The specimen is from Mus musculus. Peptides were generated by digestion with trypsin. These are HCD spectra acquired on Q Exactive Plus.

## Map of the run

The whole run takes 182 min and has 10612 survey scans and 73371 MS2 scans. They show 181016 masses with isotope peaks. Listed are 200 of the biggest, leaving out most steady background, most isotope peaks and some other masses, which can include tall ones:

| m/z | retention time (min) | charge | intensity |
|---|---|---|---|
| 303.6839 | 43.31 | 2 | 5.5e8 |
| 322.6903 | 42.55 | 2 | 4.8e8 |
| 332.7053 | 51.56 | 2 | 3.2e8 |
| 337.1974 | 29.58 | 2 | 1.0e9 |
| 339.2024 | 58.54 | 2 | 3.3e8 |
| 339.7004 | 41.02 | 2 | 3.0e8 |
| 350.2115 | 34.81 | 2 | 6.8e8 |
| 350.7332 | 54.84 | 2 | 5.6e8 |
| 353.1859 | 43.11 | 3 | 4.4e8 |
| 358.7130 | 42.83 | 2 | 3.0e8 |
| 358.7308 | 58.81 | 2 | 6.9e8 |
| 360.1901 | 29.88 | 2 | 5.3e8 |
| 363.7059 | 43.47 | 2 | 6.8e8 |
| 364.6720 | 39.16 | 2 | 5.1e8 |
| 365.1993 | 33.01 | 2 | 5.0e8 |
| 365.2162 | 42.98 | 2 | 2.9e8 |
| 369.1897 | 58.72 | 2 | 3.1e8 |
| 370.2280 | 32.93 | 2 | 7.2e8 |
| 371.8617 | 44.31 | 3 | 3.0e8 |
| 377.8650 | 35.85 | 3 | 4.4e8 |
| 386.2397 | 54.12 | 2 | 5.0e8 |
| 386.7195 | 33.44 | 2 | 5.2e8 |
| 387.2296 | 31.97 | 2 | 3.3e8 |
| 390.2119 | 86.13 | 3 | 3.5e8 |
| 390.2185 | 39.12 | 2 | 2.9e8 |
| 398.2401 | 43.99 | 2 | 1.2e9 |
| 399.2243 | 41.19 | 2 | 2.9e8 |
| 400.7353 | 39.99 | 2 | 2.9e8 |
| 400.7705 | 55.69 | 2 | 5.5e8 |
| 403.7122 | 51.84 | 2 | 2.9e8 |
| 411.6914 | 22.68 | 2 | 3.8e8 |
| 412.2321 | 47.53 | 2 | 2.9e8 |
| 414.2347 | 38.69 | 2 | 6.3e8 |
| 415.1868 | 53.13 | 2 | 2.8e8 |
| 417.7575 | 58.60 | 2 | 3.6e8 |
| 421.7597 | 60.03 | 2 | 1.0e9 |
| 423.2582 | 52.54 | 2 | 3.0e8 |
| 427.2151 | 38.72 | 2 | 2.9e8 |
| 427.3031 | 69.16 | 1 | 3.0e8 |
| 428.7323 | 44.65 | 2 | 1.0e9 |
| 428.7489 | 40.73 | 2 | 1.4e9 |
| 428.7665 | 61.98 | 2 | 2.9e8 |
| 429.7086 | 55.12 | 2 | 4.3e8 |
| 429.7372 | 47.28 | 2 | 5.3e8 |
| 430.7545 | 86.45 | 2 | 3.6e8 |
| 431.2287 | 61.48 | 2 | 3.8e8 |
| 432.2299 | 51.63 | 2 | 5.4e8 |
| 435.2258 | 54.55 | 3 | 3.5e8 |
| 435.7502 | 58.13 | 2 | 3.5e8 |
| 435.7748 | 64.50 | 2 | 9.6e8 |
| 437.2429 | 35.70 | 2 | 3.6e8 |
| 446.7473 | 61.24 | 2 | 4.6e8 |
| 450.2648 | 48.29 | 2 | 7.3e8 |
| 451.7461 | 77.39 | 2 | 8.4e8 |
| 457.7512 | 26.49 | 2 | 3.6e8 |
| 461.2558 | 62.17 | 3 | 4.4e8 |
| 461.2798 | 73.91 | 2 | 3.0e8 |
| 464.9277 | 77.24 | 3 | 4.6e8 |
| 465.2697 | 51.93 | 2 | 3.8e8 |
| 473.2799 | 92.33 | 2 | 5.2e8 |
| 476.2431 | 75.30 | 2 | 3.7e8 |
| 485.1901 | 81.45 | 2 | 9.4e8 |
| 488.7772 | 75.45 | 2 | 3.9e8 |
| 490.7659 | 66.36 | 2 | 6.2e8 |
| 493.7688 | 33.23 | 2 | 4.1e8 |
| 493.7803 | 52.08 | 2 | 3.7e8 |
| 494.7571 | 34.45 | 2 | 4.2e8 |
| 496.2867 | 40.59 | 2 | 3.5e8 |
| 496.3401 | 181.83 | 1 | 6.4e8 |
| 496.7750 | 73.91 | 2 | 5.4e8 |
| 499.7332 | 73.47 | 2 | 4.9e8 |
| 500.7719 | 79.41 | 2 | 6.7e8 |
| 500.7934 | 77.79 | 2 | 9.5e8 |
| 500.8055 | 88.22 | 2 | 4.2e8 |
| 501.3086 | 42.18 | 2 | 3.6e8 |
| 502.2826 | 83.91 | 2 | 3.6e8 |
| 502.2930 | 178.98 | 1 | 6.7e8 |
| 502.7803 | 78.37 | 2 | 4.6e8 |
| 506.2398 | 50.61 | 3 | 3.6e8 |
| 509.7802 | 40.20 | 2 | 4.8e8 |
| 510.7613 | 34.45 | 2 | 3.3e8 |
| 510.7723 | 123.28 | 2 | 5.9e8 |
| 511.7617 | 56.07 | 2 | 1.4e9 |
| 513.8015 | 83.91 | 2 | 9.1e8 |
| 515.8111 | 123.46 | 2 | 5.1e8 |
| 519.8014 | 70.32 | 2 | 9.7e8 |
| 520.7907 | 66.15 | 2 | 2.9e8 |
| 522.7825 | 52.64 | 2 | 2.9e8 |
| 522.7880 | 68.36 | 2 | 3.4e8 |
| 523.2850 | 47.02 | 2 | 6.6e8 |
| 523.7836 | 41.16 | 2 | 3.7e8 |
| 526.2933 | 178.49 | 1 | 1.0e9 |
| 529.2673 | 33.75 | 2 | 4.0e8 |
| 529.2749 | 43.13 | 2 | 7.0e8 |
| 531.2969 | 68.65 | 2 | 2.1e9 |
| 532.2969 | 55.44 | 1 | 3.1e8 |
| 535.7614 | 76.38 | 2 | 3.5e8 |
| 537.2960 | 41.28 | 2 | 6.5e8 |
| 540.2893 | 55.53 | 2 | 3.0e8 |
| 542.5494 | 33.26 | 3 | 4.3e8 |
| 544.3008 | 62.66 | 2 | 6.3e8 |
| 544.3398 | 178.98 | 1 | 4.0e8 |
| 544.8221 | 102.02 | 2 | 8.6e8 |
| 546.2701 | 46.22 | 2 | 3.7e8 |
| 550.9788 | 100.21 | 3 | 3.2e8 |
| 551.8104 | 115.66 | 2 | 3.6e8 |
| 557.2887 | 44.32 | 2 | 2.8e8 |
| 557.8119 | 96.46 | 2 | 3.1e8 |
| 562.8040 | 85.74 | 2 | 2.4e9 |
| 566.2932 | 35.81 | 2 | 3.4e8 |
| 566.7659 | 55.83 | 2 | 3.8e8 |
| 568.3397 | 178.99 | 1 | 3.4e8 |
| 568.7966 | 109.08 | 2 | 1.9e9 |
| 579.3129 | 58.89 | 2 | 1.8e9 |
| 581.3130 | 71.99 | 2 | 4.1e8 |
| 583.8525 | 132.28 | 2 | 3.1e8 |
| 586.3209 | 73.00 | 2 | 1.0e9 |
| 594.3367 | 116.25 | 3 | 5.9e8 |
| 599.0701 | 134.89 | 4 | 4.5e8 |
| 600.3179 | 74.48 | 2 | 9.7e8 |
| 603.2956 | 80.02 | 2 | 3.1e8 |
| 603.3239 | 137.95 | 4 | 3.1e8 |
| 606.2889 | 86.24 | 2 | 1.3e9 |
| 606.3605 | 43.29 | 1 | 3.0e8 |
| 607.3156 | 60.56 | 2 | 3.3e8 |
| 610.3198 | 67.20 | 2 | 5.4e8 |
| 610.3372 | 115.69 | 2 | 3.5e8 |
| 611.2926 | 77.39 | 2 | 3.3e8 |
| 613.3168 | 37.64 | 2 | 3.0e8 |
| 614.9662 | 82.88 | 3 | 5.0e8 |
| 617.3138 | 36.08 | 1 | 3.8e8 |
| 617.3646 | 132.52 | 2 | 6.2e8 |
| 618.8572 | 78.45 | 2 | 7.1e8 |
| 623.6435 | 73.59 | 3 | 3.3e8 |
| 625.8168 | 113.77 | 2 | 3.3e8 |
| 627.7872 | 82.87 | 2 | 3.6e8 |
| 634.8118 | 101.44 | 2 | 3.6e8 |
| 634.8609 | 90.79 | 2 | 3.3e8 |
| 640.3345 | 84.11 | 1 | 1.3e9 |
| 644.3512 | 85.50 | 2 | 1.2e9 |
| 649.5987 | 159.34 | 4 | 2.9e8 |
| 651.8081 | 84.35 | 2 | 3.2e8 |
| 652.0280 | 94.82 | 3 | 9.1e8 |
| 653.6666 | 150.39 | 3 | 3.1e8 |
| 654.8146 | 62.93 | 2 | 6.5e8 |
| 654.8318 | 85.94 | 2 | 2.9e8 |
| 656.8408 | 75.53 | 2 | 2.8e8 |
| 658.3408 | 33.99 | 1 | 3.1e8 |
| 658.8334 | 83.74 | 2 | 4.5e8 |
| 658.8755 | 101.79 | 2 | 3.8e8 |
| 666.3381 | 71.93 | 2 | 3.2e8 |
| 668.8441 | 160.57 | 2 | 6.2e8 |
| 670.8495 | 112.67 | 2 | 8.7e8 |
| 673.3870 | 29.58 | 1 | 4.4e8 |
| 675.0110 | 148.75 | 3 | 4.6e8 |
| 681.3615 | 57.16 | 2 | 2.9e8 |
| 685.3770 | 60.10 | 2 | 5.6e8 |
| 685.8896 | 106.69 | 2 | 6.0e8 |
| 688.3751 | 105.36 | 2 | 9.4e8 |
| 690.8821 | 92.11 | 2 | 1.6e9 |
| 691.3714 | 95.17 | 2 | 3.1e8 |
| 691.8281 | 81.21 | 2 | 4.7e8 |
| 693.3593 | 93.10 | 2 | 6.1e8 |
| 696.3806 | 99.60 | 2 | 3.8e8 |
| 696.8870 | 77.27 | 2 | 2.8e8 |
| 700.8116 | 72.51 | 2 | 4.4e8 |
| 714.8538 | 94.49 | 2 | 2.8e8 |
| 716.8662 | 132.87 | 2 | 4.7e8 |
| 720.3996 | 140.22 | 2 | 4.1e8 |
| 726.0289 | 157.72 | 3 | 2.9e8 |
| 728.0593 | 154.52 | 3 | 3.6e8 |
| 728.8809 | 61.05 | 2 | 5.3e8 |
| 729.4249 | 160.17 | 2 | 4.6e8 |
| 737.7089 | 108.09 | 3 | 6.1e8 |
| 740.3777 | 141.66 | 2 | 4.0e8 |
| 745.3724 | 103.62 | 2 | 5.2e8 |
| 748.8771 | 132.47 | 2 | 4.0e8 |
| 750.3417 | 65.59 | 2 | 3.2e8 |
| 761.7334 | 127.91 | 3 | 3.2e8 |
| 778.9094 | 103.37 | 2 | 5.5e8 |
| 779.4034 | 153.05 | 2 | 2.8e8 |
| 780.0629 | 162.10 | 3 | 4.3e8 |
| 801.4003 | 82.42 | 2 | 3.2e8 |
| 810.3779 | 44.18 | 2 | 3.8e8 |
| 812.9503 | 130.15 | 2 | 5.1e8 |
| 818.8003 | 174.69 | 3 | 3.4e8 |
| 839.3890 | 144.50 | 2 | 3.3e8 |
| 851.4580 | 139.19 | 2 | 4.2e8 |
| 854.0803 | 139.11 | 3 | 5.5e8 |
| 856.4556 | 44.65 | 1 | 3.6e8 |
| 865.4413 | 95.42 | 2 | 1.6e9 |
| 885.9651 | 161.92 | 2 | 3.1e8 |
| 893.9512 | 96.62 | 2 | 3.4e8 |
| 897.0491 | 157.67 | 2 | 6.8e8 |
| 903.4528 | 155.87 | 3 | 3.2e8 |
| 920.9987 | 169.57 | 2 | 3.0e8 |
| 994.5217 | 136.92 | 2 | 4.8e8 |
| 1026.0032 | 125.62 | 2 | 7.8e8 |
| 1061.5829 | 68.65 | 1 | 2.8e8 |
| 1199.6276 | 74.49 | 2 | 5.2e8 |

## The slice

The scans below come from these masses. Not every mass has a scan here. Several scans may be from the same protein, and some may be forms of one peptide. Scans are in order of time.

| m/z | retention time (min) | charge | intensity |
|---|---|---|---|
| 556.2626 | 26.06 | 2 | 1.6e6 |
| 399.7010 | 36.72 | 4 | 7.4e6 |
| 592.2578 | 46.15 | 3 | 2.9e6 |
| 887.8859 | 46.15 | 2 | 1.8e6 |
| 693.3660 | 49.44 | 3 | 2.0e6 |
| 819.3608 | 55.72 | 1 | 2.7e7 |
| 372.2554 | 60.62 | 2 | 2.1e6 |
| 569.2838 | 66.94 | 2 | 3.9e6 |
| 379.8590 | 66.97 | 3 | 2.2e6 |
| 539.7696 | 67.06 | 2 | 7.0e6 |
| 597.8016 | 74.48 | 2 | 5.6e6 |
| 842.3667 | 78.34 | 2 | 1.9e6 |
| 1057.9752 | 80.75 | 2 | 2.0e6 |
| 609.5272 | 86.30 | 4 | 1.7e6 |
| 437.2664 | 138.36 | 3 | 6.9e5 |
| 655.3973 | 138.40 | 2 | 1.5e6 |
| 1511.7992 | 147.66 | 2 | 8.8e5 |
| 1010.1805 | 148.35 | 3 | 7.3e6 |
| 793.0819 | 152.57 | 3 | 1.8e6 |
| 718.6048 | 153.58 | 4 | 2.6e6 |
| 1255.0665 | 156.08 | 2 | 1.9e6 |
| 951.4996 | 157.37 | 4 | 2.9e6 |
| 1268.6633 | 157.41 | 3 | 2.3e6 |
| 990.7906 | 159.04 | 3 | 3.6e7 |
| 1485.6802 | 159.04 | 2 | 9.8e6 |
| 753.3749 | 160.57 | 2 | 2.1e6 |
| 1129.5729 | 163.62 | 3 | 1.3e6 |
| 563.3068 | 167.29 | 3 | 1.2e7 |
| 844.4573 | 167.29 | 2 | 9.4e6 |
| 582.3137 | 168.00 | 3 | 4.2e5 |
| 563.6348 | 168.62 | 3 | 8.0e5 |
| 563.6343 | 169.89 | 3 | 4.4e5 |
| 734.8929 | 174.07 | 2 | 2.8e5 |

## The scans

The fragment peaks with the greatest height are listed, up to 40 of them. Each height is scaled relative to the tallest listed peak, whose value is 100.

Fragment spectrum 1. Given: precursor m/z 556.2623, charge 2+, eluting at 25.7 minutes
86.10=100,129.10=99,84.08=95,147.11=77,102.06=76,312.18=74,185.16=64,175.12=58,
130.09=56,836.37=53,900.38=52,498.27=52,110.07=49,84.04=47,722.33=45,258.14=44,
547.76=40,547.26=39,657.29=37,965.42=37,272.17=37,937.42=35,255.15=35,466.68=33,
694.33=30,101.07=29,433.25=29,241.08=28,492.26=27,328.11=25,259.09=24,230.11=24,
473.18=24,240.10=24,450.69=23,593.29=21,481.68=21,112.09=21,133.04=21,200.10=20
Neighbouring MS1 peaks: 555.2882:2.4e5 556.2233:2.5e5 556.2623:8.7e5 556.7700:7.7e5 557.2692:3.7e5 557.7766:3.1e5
Explained peaks: 84.04 (Imm-E-18) | 84.08 (Imm-K-17) | 86.10 (Imm-L/I) | 102.06 (Imm-E) | 112.09 (Imm-R-17) | 129.10 (y1-18) | 130.09 (y1-17) | 133.04 (Imm-C(cam)) | 147.11 (y1) | 258.14 (y2-18) | 433.25 (b3) | 547.26 (prec-18^2) | 547.76 (prec-17^2) | 593.29 (b4) | 694.33 (a5) | 722.33 (b5) | 836.37 (b6) | 937.42 (a7) | 965.42 (b7)
Best candidate: RLYC[+57.0215]ENEK (firm)

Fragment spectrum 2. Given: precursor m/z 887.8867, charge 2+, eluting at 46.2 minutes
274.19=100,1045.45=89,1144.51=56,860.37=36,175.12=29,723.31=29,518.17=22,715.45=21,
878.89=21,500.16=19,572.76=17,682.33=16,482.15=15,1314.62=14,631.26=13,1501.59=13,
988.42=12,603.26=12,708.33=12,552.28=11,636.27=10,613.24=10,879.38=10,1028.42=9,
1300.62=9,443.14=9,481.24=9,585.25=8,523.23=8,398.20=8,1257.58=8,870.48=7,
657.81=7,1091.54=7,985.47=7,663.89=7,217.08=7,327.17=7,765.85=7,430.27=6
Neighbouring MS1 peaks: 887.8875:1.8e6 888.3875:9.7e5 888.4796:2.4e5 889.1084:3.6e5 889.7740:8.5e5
Explained peaks: 175.12 (y1) | 217.08 (a2) | 274.19 (y2) | 443.14 (b4-18) | 500.16 (b5-18) | 518.17 (b5) | 523.23 (y9^2) | 572.76 (y10^2) | 603.26 (a6) | 613.24 (b6-18) | 631.26 (b6) | 636.27 (y5) | 657.81 (y12^2) | 708.33 (y13^2) | 723.31 (y6) | 765.85 (y14^2) | 860.37 (y7) | 878.89 (prec-18^2) | 879.38 (prec-17^2) | 988.42 (y8) | 1028.42 (y9-17) | 1045.45 (y9) | 1144.51 (y10) | 1257.58 (y11) | 1314.62 (y12) | 1501.59 (b14)
Best candidate: EN[+0.9840]DTGIVGQHSSC[+57.0215]DVR (firm)

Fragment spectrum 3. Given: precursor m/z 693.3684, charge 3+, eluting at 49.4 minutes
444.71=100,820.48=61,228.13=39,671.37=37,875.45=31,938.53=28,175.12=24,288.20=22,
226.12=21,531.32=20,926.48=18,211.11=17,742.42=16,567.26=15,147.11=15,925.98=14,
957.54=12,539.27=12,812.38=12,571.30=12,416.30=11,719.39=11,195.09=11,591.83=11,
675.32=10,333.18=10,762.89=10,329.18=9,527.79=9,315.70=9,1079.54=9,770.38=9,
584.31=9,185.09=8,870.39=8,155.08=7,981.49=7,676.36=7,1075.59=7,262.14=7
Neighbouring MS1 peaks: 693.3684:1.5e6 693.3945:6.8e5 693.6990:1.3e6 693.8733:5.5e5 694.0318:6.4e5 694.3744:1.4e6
Explained peaks: 147.11 (y1) | 211.11 (b2-17) | 226.12 (internal-APG) | 228.13 (b2) | 262.14 (y2) | 329.18 (b3) | 333.18 (y3) | 671.37 (y7) | 675.32 (internal-PQSPHQ) | 719.39 (y14^2) | 742.42 (y8) | 762.89 (y15^2) | 925.98 (y18^2) | 926.48 (y18^2+i) | 938.53 (y10) | 981.49 (y19-17^2) | 1075.59 (y11)
Best candidate: VQTPQSPHQHPVAPGAIADK (good)

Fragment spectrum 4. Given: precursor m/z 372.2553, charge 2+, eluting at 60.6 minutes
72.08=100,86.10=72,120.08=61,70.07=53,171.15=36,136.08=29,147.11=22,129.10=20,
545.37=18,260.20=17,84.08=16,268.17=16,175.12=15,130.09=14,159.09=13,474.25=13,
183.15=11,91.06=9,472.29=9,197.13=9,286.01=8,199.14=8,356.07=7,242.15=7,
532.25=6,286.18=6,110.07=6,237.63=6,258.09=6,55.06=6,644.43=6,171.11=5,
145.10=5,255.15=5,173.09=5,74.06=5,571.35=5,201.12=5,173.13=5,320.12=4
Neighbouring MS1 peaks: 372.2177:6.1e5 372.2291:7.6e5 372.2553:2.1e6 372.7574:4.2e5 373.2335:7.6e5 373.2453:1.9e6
Explained peaks: 72.08 (Imm-V) | 74.06 (Imm-T) | 84.08 (Imm-K-17) | 86.10 (Imm-L/I) | 129.10 (y1-18) | 130.09 (y1-17) | 145.10 (internal-AT-28) | 147.11 (y1) | 171.11 (internal-VA) | 171.15 (a2) | 173.09 (internal-AT) | 199.14 (b2) | 260.20 (y2) | 268.17 (internal-ATL-18) | 286.18 (internal-ATL) | 545.37 (y5) | 644.43 (y6)
Best candidate: VVATLLK (good)

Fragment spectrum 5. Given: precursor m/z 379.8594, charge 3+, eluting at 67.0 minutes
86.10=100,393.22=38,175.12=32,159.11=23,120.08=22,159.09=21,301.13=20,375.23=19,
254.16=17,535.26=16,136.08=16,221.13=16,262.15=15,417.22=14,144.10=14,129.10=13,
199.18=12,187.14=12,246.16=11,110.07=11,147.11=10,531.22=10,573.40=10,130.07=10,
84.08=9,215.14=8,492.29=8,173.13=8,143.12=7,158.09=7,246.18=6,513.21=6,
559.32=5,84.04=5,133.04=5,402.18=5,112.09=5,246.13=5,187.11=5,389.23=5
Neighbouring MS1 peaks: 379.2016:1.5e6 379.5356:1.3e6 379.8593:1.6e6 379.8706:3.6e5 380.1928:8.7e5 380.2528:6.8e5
Explained peaks: 86.10 (Imm-L/I) | 112.09 (Imm-R-17) | 133.04 (Imm-C(cam)) | 136.08 (Imm-Y) | 158.09 (y1-17) | 159.09 (Imm-W) | 175.12 (y1) | 254.16 (b2) | 262.15 (y2) | 375.23 (y3) | 389.23 (a3) | 417.22 (b3) | 535.26 (y4)
Best candidate: RPYWC[+57.0215]ISR (firm)
Likely co-fragmented peptide: YHTEIVFAR [z=3] - 246.16 (y2) | 301.13 (b2) | 393.22 (y3) | 402.18 (b3) | 492.29 (y4) | 531.22 (b4)

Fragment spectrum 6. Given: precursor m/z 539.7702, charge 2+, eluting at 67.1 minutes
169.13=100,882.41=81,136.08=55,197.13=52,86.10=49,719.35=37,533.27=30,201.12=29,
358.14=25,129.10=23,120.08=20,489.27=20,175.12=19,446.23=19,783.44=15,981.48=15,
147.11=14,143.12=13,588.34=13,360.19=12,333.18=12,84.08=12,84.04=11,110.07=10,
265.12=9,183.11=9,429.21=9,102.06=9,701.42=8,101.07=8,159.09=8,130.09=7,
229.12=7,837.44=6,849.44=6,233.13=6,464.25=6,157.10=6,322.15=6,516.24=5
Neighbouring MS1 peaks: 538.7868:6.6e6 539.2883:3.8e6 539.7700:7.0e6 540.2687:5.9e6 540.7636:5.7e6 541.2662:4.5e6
Explained peaks: 136.08 (Imm-Y) | 159.09 (Imm-W) | 169.13 (a2) | 175.12 (y1) | 197.13 (b2) | 360.19 (b3) | 429.21 (y4-17) | 446.23 (y4) | 516.24 (y5-17) | 533.27 (y5) | 719.35 (y6) | 882.41 (y7) | 981.48 (y8)
Best candidate: PVYWSPSSR (firm)

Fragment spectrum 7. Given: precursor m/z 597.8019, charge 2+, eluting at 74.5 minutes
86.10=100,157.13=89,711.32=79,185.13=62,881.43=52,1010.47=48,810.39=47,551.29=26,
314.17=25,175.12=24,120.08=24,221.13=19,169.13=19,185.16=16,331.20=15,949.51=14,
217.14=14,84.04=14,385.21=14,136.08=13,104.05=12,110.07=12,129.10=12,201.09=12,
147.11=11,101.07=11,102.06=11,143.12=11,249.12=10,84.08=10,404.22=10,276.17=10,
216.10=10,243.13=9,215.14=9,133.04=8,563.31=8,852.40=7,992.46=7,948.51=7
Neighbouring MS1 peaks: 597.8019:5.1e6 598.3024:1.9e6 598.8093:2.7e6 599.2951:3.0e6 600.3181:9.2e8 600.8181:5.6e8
Explained peaks: 84.04 (Imm-E-18) | 86.10 (Imm-L/I) | 101.07 (Imm-Q) | 102.06 (Imm-E) | 120.08 (Imm-F) | 133.04 (Imm-C(cam)) | 157.13 (a2) | 175.12 (y1) | 185.13 (b2) | 201.09 (internal-EA) | 215.14 (internal-LE-28) | 243.13 (internal-LE) | 276.17 (y2) | 314.17 (b3) | 385.21 (b4) | 404.22 (y3) | 551.29 (y4) | 711.32 (y5) | 810.39 (y6) | 881.43 (y7) | 992.46 (y8-18) | 1010.47 (y8)
Best candidate: ALEAVC[+57.0215]FQTR (firm)

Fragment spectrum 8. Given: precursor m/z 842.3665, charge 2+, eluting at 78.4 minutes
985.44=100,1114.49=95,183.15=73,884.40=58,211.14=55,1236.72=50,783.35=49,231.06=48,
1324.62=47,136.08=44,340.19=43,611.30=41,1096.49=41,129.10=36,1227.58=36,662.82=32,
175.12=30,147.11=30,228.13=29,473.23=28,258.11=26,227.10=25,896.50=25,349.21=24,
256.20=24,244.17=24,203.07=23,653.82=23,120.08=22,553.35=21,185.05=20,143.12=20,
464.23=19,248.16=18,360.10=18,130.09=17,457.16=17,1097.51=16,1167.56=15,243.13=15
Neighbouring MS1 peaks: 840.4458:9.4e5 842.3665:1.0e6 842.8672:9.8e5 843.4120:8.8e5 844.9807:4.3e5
Explained peaks: 120.08 (Imm-F) | 129.10 (y1-18) | 130.09 (y1-17) | 147.11 (y1) | 183.15 (internal-PL-28) | 203.07 (a2) | 211.14 (internal-PL) | 227.10 (internal-EP) | 231.06 (b2) | 243.13 (internal-LE) | 248.16 (y2) | 340.19 (internal-EPL) | 349.21 (y3) | 360.10 (b3) | 457.16 (b4) | 464.23 (y4) | 611.30 (y5) | 653.82 (y12-18^2) | 662.82 (y12^2) | 783.35 (y7) | 884.40 (y8) | 985.44 (y9) | 1114.49 (y10) | 1227.58 (y11) | 1324.62 (y12)
Best candidate: DDEPLETTGDFN[+0.9840]TTK (firm)

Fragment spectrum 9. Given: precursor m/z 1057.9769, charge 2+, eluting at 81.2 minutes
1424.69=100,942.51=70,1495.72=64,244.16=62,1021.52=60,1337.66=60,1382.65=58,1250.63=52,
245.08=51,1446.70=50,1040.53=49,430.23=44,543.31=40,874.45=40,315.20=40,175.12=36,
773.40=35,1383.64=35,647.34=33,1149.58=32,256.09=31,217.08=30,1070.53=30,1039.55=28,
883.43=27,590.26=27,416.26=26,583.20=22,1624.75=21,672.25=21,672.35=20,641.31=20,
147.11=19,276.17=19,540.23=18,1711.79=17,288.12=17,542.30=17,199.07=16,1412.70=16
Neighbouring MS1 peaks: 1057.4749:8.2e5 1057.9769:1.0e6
Explained peaks: 147.11 (y1) | 199.07 (internal-TN[+0.9840]-18) | 217.08 (internal-TN[+0.9840]) | 244.16 (y2) | 245.08 (internal-N[+0.9840]E) | 256.09 (b3-18) | 288.12 (internal-SEA) | 315.20 (y3) | 430.23 (y4) | 543.31 (y5) | 672.25 (b7-18) | 672.35 (y6) | 773.40 (y7) | 874.45 (y8) | 1021.52 (y9) | 1149.58 (y10) | 1250.63 (y11) | 1337.66 (y12) | 1424.69 (y13) | 1495.72 (y14) | 1624.75 (y15) | 1711.79 (y16)
Best candidate: GTN[+0.9840]ESEASSTQFTTEIDAPK as its M+1 isotope (good)

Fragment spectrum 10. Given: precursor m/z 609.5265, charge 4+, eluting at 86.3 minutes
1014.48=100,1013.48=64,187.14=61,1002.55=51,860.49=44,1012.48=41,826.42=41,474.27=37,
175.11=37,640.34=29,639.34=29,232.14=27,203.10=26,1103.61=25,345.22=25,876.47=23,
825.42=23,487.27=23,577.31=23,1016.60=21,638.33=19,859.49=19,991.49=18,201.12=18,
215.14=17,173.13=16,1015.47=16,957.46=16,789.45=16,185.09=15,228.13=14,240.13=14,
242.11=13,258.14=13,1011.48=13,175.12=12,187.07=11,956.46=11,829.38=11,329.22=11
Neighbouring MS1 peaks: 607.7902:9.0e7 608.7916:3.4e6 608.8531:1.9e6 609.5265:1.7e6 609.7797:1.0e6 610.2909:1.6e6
Explained peaks: none made
Best candidate: no reliable match

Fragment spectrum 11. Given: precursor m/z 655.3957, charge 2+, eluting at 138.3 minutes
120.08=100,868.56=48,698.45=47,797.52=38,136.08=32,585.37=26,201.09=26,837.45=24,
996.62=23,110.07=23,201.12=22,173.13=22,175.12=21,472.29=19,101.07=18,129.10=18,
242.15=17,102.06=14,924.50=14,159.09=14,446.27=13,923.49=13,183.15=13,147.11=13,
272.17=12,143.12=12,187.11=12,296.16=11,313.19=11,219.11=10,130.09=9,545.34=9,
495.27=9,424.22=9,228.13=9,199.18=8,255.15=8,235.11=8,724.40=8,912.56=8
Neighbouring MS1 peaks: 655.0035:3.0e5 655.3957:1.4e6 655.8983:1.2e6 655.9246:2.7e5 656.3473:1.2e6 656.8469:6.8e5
Explained peaks: 101.07 (Imm-Q) | 102.06 (a1) | 173.13 (internal-LS-28) | 175.12 (y1) | 201.09 (b2) | 201.12 (internal-LS) | 242.15 (internal-LQ) | 255.15 (y2-17) | 272.17 (y2) | 296.16 (b3-18) | 313.19 (internal-ALQ) | 424.22 (b4-18) | 472.29 (y4) | 585.37 (y5) | 698.45 (y6) | 797.52 (y7) | 868.56 (y8) | 996.62 (y9)
Best candidate: EALQAVILSLPR (firm)

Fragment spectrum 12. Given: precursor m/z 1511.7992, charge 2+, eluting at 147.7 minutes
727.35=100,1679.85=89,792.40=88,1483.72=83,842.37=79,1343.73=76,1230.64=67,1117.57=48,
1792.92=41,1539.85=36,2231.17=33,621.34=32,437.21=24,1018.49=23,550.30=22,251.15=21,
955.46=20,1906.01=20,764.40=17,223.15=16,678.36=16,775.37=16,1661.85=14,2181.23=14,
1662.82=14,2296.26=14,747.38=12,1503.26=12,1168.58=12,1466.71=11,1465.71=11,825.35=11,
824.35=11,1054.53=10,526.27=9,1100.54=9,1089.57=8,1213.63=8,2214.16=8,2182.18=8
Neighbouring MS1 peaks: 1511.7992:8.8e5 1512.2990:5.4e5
Explained peaks: 223.15 (a2) | 251.15 (b2) | 437.21 (b4) | 526.27 (y5) | 550.30 (b5) | 621.34 (b6) | 678.36 (b7) | 727.35 (y8) | 764.40 (a8) | 775.37 (b8-17) | 792.40 (b8) | 825.35 (y9-17) | 842.37 (y9) | 955.46 (y10) | 1018.49 (b10) | 1054.53 (y11) | 1100.54 (b11-17) | 1117.57 (b11) | 1213.63 (b12-17) | 1230.64 (b12) | 1343.73 (b13) | 1465.71 (y15-18) | 1466.71 (y15-17) | 1483.72 (y15) | 1539.85 (b15) | 1662.82 (y17-17) | 1679.85 (y17) | 1792.92 (y18) | 1906.01 (y19) | 2214.16 (y22-17) | 2231.17 (y22)
Best candidate: HIADLAGNPEVILPVPAFNVIN[+0.9840]GGSHAGNK (firm)

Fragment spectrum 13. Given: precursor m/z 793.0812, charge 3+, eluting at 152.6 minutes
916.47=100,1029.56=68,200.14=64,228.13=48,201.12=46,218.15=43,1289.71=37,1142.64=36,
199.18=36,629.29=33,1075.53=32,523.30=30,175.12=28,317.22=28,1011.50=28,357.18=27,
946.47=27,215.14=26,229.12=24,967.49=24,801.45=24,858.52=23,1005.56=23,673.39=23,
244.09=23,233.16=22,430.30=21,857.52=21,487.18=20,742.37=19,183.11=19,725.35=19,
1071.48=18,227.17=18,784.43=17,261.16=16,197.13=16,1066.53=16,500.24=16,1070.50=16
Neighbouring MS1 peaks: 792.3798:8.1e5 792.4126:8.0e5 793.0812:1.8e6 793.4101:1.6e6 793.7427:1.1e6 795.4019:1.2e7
Explained peaks: 199.18 (internal-LL-28) | 200.14 (a2) | 201.12 (y2-17) | 218.15 (y2) | 227.17 (internal-LL) | 228.13 (b2) | 229.12 (internal-LD) | 233.16 (internal-FL-28) | 244.09 (internal-DQ) | 261.16 (internal-FL) | 317.22 (y3) | 357.18 (internal-LDQ) | 430.30 (y4) | 487.18 (internal-DQNE) | 500.24 (b5) | 629.29 (b6) | 673.39 (y6) | 725.35 (b7-17) | 742.37 (b7) | 784.43 (y7-17) | 801.45 (y7) | 916.47 (y8) | 1029.56 (y9) | 1070.50 (b10-18) | 1071.48 (b10-17) | 1142.64 (y10) | 1289.71 (y11)
Best candidate: NLSNAEIC[+57.0215]SVFLLDQNELVAK (good)

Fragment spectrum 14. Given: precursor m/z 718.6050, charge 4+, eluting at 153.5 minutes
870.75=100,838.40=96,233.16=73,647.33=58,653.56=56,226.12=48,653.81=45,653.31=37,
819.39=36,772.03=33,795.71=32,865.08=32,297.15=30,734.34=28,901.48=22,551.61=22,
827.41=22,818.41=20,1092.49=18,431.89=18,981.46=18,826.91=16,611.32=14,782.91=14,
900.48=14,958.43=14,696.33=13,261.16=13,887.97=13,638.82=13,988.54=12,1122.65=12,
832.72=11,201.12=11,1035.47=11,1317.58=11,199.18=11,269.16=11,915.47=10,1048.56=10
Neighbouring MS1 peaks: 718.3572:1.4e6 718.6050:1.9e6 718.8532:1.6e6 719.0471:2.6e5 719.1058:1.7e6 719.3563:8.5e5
Explained peaks: 201.12 (internal-IS) | 226.12 (internal-PGA) | 233.16 (a2) | 261.16 (b2) | 297.15 (internal-PGAA) | 431.89 (y9^3) | 551.61 (y12^3) | 638.82 (y9-17^2) | 647.33 (y9^2) | 653.31 (y22^4) | 653.56 (y22^4+i) | 653.81 (y22^4+2i) | 696.33 (y16^3) | 734.34 (y17^3) | 772.03 (y18^3) | 795.71 (y19^3) | 819.39 (y20^3) | 826.91 (y12^2) | 827.41 (y12^2+i) | 832.72 (b21^3) | 838.40 (y21^3) | 870.75 (y22^3) | 981.46 (y7) | 1035.47 (y16-17^2) | 1092.49 (y17-17^2)
Best candidate: FIPGAALNSMTDMLDRRPYWC[+57.0215]ISR as its M+1 isotope (good)

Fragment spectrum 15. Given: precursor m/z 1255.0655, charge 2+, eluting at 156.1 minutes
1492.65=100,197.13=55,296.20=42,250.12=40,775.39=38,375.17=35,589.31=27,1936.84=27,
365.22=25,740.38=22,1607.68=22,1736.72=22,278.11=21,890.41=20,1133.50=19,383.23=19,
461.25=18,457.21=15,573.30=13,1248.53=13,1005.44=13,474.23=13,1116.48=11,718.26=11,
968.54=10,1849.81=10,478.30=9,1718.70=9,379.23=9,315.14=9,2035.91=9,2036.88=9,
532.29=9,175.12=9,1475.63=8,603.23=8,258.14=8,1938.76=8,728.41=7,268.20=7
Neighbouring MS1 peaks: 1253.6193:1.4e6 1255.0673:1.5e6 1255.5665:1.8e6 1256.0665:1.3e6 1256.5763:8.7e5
Explained peaks: 197.13 (internal-PV) | 250.12 (a2) | 258.14 (y2-17) | 278.11 (b2) | 296.20 (internal-PVV) | 315.14 (internal-WQ) | 375.17 (b3) | 383.23 (internal-PVVS) | 457.21 (b4-17) | 461.25 (y3) | 474.23 (b4) | 532.29 (y4) | 573.30 (b5) | 589.31 (y5) | 718.26 (internal-PFDQDD) | 775.39 (y6) | 890.41 (y7) | 1005.44 (y8) | 1116.48 (y9-17) | 1133.50 (y9) | 1248.53 (y10) | 1475.63 (y12-17) | 1492.65 (y12) | 1607.68 (y13) | 1718.70 (y14-18) | 1736.72 (y14) | 1849.81 (y15) | 1936.84 (y16) | 2035.91 (y17)
Best candidate: NYPVVSIEDPFDQDDWGAWQK (firm)

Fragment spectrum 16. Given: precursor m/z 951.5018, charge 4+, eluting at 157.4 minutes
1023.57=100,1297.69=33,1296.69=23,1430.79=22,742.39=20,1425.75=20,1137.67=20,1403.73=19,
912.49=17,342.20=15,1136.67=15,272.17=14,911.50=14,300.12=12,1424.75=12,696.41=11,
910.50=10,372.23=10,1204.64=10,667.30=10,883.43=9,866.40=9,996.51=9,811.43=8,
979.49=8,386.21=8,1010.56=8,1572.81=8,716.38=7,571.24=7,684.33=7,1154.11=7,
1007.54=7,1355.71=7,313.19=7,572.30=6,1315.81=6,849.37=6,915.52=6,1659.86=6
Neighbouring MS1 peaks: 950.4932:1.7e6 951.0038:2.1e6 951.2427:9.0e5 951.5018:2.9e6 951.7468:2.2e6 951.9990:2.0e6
Explained peaks: 300.12 (internal-PSD) | 313.19 (internal-IAQ) | 571.24 (b6) | 667.30 (b7-17) | 684.33 (b7) | 866.40 (b9-17) | 883.43 (b9) | 915.52 (y17^2) | 979.49 (b10-17) | 996.51 (b10) | 1154.11 (y21^2) | 1204.64 (y22^2) | 1403.73 (y26^2) | 1430.79 (y13)
Best candidate: NNEGGVIAQLPSDVTSFN[+0.9840]QTGLKPGEEYIVNVVALK as its M+1 isotope (tentative) or NNEGGVIAQLPSDVTSFNQ[+0.9840]TGLKPGEEYIVNVVALK as its M+1 isotope (speculative)

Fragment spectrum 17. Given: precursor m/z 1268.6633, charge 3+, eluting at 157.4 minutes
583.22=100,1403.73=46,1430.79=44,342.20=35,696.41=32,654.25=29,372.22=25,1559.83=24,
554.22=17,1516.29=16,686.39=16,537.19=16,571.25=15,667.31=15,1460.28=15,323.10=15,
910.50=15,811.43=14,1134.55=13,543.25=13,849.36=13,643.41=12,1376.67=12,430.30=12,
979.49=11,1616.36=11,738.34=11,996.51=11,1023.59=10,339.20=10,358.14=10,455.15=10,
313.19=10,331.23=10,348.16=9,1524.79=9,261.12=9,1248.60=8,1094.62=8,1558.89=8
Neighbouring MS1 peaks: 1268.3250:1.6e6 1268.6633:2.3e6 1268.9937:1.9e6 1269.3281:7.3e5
Explained peaks: 313.19 (internal-IAQ) | 331.23 (y3) | 339.20 (internal-QLP) | 358.14 (b3) | 430.30 (y4) | 455.15 (b5-17) | 543.25 (a6) | 554.22 (b6-17) | 571.25 (b6) | 643.41 (y6) | 667.31 (b7-17) | 738.34 (b8-17) | 979.49 (b10-17) | 996.51 (b10) | 1376.67 (b14-18) | 1403.73 (y26^2) | 1430.79 (y13) | 1460.28 (y27^2) | 1558.89 (y14) | 1616.36 (y30^2)
Best candidate: NNEGGVIAQLPSDVTSFN[+0.9840]QTGLKPGEEYIVNVVALK as its M+2 isotope (fair) or NNEGGVIAQLPSDVTSFNQ[+0.9840]TGLKPGEEYIVNVVALK as its M+2 isotope (speculative)

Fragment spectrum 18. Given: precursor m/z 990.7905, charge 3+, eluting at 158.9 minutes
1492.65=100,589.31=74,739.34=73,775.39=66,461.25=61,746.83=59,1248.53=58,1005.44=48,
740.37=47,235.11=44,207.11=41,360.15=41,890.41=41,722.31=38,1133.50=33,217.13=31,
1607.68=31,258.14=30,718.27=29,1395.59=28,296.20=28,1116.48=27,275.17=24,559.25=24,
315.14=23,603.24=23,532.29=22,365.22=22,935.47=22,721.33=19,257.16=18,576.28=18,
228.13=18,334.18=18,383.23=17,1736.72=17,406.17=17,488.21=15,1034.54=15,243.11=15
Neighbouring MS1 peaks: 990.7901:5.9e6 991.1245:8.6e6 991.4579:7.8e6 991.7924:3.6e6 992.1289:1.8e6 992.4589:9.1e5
Against scan 15, this peptide measures about 461.23 Da heavier. Recurring here: that scan's y6, y7, y8, y9, y10, y12, y13 and y14. Moved by the same mass: that scan's b2 to 739.34 (b6 here), b5 to 1034.54 (b9 here).
Explained peaks: 207.11 (a2) | 228.13 (internal-VQ) | 235.11 (b2) | 243.11 (internal-QN) | 257.16 (y2-18) | 258.14 (y2-17) | 275.17 (y2) | 296.20 (internal-PVV) | 315.14 (internal-WQ) | 334.18 (b3) | 360.15 (internal-DPF) | 383.23 (internal-PVVS) | 406.17 (internal-QNY) | 461.25 (y3) | 488.21 (internal-PFDQ) | 532.29 (y4) | 559.25 (b5-17) | 576.28 (b5) | 589.31 (y5) | 603.24 (internal-PFDQD) | 718.27 (internal-PFDQDD) | 721.33 (b6-18) | 722.31 (b6-17) | 739.34 (b6) | 746.83 (y12^2) | 775.39 (y6) | 890.41 (y7) | 1005.44 (y8) | 1034.54 (b9) | 1116.48 (y9-17) | 1133.50 (y9) | 1248.53 (y10) | 1395.59 (y11) | 1492.65 (y12) | 1607.68 (y13) | 1736.72 (y14)
Best candidate: SFVQNYPVVSIEDPFDQDDWGAWQK (firm)

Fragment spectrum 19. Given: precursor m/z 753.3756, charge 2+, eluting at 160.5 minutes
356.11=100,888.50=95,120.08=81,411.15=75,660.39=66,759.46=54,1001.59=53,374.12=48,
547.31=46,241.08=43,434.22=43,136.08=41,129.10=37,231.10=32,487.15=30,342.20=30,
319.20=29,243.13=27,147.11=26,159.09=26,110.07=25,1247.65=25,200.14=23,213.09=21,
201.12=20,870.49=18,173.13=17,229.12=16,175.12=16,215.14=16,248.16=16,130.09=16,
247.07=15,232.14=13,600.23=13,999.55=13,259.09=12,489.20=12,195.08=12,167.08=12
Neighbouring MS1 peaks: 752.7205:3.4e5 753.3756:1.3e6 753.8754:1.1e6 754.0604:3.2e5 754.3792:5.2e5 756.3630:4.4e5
Explained peaks: 129.10 (y1-18) | 130.09 (y1-17) | 147.11 (y1) | 201.12 (internal-EV-28) | 215.14 (internal-LE-28) | 229.12 (internal-EV) | 231.10 (a2) | 241.08 (b2-18) | 243.13 (internal-LE) | 247.07 (internal-DM) | 248.16 (y2) | 259.09 (b2) | 319.20 (y3) | 342.20 (internal-LEV) | 356.11 (b3-18) | 374.12 (b3) | 434.22 (y4) | 487.15 (b4-18) | 489.20 (internal-EDML) | 547.31 (y5) | 600.23 (b5-18) | 660.39 (y6) | 759.46 (y7) | 870.49 (y8-18) | 888.50 (y8) | 1001.59 (y9) | 1247.65 (y11)
Best candidate: EEDMLEVLLDATK (firm)

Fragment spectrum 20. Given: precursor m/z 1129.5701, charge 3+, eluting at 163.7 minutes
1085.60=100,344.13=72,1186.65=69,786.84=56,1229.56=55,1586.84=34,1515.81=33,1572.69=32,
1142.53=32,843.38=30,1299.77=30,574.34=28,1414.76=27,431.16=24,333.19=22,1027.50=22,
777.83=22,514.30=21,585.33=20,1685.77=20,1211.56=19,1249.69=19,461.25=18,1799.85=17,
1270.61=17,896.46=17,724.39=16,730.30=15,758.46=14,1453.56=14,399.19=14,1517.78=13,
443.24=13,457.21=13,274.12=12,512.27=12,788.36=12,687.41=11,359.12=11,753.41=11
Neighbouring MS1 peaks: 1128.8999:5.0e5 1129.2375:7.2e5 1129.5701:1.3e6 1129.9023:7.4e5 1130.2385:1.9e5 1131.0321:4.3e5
Explained peaks: 274.12 (b2) | 333.19 (y2) | 344.13 (internal-PMD) | 399.19 (internal-PTEA) | 431.16 (internal-MDSP) | 443.24 (y3-18) | 457.21 (internal-PMDL) | 461.25 (y3) | 512.27 (internal-PTEAL) | 574.34 (y4) | 687.41 (y5) | 724.39 (b6) | 758.46 (y6) | 777.83 (b14-18^2) | 786.84 (b14^2) | 843.38 (b15^2) | 896.46 (b8) | 1027.50 (b9) | 1085.60 (y9) | 1142.53 (b10) | 1186.65 (y10) | 1211.56 (b11-18) | 1229.56 (b11) | 1414.76 (y12) | 1515.81 (y13) | 1572.69 (b14) | 1586.84 (y14) | 1685.77 (b15)
Best candidate: IC[+57.0215]TLVHTAMDSPMDLIATN[+0.9840]ITPTEALLQWK as its M+2 isotope (good)

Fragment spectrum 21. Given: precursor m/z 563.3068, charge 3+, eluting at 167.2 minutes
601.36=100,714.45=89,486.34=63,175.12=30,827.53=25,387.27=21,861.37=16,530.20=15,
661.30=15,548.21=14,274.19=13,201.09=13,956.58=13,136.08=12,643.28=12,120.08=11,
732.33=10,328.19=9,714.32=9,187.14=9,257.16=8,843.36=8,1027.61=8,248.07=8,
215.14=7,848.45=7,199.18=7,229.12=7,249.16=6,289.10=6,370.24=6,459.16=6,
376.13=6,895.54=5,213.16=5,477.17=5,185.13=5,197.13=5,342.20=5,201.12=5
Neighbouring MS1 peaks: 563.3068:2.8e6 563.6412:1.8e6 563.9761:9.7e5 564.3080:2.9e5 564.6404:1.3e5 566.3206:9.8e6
Explained peaks: 175.12 (y1) | 185.13 (internal-AL) | 201.09 (internal-AE) | 201.12 (internal-LD-28) | 213.16 (internal-VL) | 229.12 (internal-LD) | 248.07 (b2) | 257.16 (y2-17) | 274.19 (y2) | 289.10 (internal-C[+57.0215]Q) | 328.19 (internal-LDV) | 342.20 (internal-ILD) | 370.24 (y3-17) | 376.13 (b3) | 387.27 (y3) | 459.16 (b4-18) | 477.17 (b4) | 486.34 (y4) | 530.20 (b5-18) | 548.21 (b5) | 601.36 (y5) | 643.28 (b6-18) | 661.30 (b6) | 714.32 (b7-18) | 714.45 (y6) | 732.33 (b7) | 827.53 (y7) | 843.36 (b8-18) | 861.37 (b8) | 956.58 (y8) | 1027.61 (y9)
Best candidate: SC[+57.0215]QTALAEILDVLVR (firm)

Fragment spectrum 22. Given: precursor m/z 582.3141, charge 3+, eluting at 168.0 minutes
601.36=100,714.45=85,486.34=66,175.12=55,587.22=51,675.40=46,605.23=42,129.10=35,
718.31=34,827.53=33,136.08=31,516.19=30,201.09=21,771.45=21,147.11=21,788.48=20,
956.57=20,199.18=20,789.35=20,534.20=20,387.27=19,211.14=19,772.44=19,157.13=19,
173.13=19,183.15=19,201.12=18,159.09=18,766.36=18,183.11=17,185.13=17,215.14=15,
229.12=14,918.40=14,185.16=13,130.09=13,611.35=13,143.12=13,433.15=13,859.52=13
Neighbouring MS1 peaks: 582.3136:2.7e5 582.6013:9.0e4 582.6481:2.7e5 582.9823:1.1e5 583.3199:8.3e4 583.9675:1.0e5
Compared with scan 21, the neutral mass is about 57.02 Da heavier. The peaks in common include that scan's y1, y3, y4, y5, y6, y7 and y8. Shifted by that mass: scan 21's b3 to 433.15, b4 to 534.20, b5 to 605.23, b6 to 718.31, b7 to 789.35.
Explained peaks: 157.13 (internal-AL-28) | 175.12 (y1) | 185.13 (internal-AL) | 201.09 (internal-AE) | 201.12 (internal-LD-28) | 229.12 (internal-LD) | 387.27 (y3) | 433.15 (b3) | 486.34 (y4) | 516.19 (b4-18) | 534.20 (b4) | 587.22 (b5-18) | 601.36 (y5) | 605.23 (b5) | 714.45 (y6) | 718.31 (b6) | 789.35 (b7) | 827.53 (y7) | 918.40 (b8) | 956.57 (y8)
Best candidate: [+57.0215]-SC[+57.0215]QTALAEILDVLVR (fair)

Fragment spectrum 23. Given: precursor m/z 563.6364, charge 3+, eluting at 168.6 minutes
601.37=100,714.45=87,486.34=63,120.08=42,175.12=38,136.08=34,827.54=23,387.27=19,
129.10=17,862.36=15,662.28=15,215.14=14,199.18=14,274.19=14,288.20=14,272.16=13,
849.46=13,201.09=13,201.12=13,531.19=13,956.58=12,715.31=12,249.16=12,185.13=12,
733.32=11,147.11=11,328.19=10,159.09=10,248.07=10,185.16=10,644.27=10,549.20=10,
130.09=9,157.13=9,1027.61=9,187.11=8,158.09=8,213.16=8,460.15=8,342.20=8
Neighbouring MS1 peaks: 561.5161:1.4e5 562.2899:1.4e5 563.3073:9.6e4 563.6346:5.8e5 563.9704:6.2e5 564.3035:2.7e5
Relative to scan 21, the neutral mass is about 0.99 Da heavier. Recurring here: scan 21's y2, y3, y4, y5, y6, y7, y8 and y9. Shifted by that mass: scan 21's b5 to 549.20, b6 to 662.28, b7 to 733.32, b8 to 862.36.
Explained peaks: 157.13 (internal-AL-28) | 158.09 (y1-17) | 175.12 (y1) | 185.13 (internal-AL) | 185.16 (internal-VL-28) | 201.09 (internal-AE) | 213.16 (internal-VL) | 248.07 (b2) | 274.19 (y2) | 328.19 (internal-LDV) | 342.20 (internal-ILD) | 387.27 (y3) | 460.15 (b4-18) | 486.34 (y4) | 531.19 (b5-18) | 549.20 (b5) | 601.37 (y5) | 644.27 (b6-18) | 662.28 (b6) | 714.45 (y6) | 715.31 (b7-18) | 733.32 (b7) | 827.54 (y7) | 862.36 (b8) | 956.58 (y8) | 1027.61 (y9)
Best candidate: SC[+57.0215]Q[+0.9840]TALAEILDVLVR (good)

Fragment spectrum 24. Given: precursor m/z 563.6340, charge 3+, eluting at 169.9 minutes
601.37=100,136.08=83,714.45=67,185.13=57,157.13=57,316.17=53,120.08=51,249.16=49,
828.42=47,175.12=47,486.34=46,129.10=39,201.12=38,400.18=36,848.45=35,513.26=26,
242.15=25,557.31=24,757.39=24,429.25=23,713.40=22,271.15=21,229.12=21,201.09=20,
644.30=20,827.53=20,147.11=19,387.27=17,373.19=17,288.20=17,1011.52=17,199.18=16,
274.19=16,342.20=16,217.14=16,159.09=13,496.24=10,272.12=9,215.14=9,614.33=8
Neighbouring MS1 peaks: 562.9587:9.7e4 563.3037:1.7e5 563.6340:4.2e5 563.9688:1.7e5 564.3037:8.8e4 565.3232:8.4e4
The same precursor as scan 23. Shared peaks include that scan's y1, y2, y3, y4, y5, y6 and y7.
Explained peaks: 175.12 (y1) | 274.19 (y2) | 342.20 (internal-ILD) | 387.27 (y3) | 486.34 (y4) | 601.37 (y5) | 714.45 (y6) | 827.53 (y7)
Best candidate: SC[+57.0215]Q[+0.9840]TALAEILDVLVR (fair) or SC[+57.0215]QTALAEILDVLVR as its M+1 isotope (speculative)
A deamidated peptide is hard to tell from a heavier isotope of the unmodified one.

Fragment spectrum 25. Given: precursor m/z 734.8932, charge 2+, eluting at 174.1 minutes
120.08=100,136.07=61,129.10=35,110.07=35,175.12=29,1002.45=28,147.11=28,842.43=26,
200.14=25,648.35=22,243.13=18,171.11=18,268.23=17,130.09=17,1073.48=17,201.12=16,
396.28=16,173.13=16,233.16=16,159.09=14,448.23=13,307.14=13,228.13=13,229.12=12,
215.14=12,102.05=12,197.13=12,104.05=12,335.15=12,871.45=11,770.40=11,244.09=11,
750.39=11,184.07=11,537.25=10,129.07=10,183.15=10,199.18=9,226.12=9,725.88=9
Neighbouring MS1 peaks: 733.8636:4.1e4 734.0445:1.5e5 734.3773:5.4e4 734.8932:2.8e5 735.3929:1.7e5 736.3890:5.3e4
Explained peaks: 110.07 (Imm-H) | 175.12 (y1) | 268.23 (b1) | 335.15 (y2) | 396.28 (b2) | 448.23 (y3) | 537.25 (y9^2) | 648.35 (y5) | 725.88 (prec-18^2) | 842.43 (y7) | 1002.45 (y8) | 1073.48 (y9)
Best candidate: [+210.1984]-GQAC[+57.0215]GHSILC[+57.0215]R (good)

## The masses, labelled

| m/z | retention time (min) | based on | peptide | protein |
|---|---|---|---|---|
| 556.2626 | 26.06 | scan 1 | RLYC[+57.0215]ENEK | Iars2 |
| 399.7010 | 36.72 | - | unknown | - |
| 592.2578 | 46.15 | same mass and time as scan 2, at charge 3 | EN[+0.9840]DTGIVGQHSSC[+57.0215]DVR | Entpd2 |
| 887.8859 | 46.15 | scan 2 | EN[+0.9840]DTGIVGQHSSC[+57.0215]DVR | Entpd2 |
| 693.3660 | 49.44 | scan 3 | VQTPQSPHQHPVAPGAIADK | Iqsec3 |
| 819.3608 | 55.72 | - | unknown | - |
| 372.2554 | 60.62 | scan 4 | VVATLLK | Nbea |
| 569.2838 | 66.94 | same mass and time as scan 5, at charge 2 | RPYWC[+57.0215]ISR | Iars2 |
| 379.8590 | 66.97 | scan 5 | RPYWC[+57.0215]ISR | Iars2 |
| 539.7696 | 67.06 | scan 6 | PVYWSPSSR | Iars2 |
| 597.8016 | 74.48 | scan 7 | ALEAVC[+57.0215]FQTR | Gk (or a close relative) |
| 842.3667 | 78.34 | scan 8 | DDEPLETTGDFN[+0.9840]TTK | Emb |
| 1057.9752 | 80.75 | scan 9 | GTN[+0.9840]ESEASSTQFTTEIDAPK as its M+1 isotope | Tnr |
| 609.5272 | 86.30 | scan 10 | unknown | - |
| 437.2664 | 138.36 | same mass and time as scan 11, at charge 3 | EALQAVILSLPR | Iqsec3 |
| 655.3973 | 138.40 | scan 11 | EALQAVILSLPR | Iqsec3 |
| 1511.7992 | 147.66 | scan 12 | HIADLAGNPEVILPVPAFNVIN[+0.9840]GGSHAGNK | Eno1 |
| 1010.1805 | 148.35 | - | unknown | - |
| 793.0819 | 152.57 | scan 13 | NLSNAEIC[+57.0215]SVFLLDQNELVAK | Pde2a |
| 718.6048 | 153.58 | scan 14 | FIPGAALNSMTDMLDRRPYWC[+57.0215]ISR as its M+1 isotope | Iars2 |
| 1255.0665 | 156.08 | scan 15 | NYPVVSIEDPFDQDDWGAWQK | Eno1 |
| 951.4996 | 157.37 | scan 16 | NNEGGVIAQLPSDVTSFN[+0.9840]QTGLKPGEEYIVNVVALK as its M+1 isotope (only a guess) | Tnr, if the peptide is right |
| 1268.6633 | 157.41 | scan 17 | NNEGGVIAQLPSDVTSFN[+0.9840]QTGLKPGEEYIVNVVALK as its M+2 isotope (uncertain) | Tnr |
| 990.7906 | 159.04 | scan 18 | SFVQNYPVVSIEDPFDQDDWGAWQK | Eno1 |
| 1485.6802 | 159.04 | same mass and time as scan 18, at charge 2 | SFVQNYPVVSIEDPFDQDDWGAWQK | Eno1 |
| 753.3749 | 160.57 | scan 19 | EEDMLEVLLDATK | Tnr |
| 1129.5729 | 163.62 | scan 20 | IC[+57.0215]TLVHTAMDSPMDLIATN[+0.9840]ITPTEALLQWK as its M+2 isotope | Tnr |
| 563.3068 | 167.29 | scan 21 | SC[+57.0215]QTALAEILDVLVR | Iars2 |
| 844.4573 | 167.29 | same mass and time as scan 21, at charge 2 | SC[+57.0215]QTALAEILDVLVR | Iars2 |
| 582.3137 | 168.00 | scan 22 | [+57.0215]-SC[+57.0215]QTALAEILDVLVR (uncertain) | Iars2, if the peptide is right |
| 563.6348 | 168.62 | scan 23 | SC[+57.0215]Q[+0.9840]TALAEILDVLVR | Iars2 |
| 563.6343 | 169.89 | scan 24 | SC[+57.0215]Q[+0.9840]TALAEILDVLVR (uncertain) | Iars2 |
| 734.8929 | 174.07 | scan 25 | [+210.1984]-GQAC[+57.0215]GHSILC[+57.0215]R | Pde2a |

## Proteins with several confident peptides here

- Scans 1, 5, 6, 14, 21, 23 and 24: 5 peptides of Isoleucine--tRNA ligase, mitochondrial (Iars2, Q8BIJ6). These scans cover residues 242-250, 501-524, 805-812 and 818-832 of its 1012 residues. Scan 22 may belong here too.
- Scans 3 and 11: 2 peptides of IQ motif and SEC7 domain-containing protein 3 (Iqsec3, Q3TES0). These scans cover residues 127-146 and 624-635 of its 1195 residues.
- Scans 9, 17, 19 and 20: 4 peptides of Tenascin-R (Tnr, Q8BYI9). These scans cover residues 453-488, 579-598, 814-826 and 945-974 of its 1358 residues. Scan 16 may belong here too.
- Scans 12, 15 and 18: 3 peptides of Alpha-enolase (Eno1, P17182). These scans cover residues 133-162 and 282-306 of its 434 residues.
- Scans 13 and 25: 2 peptides of cGMP-dependent 3',5'-cyclic phosphodiesterase (Pde2a, Q922S4). These scans cover residues 2-12 and 422-442 of its 939 residues.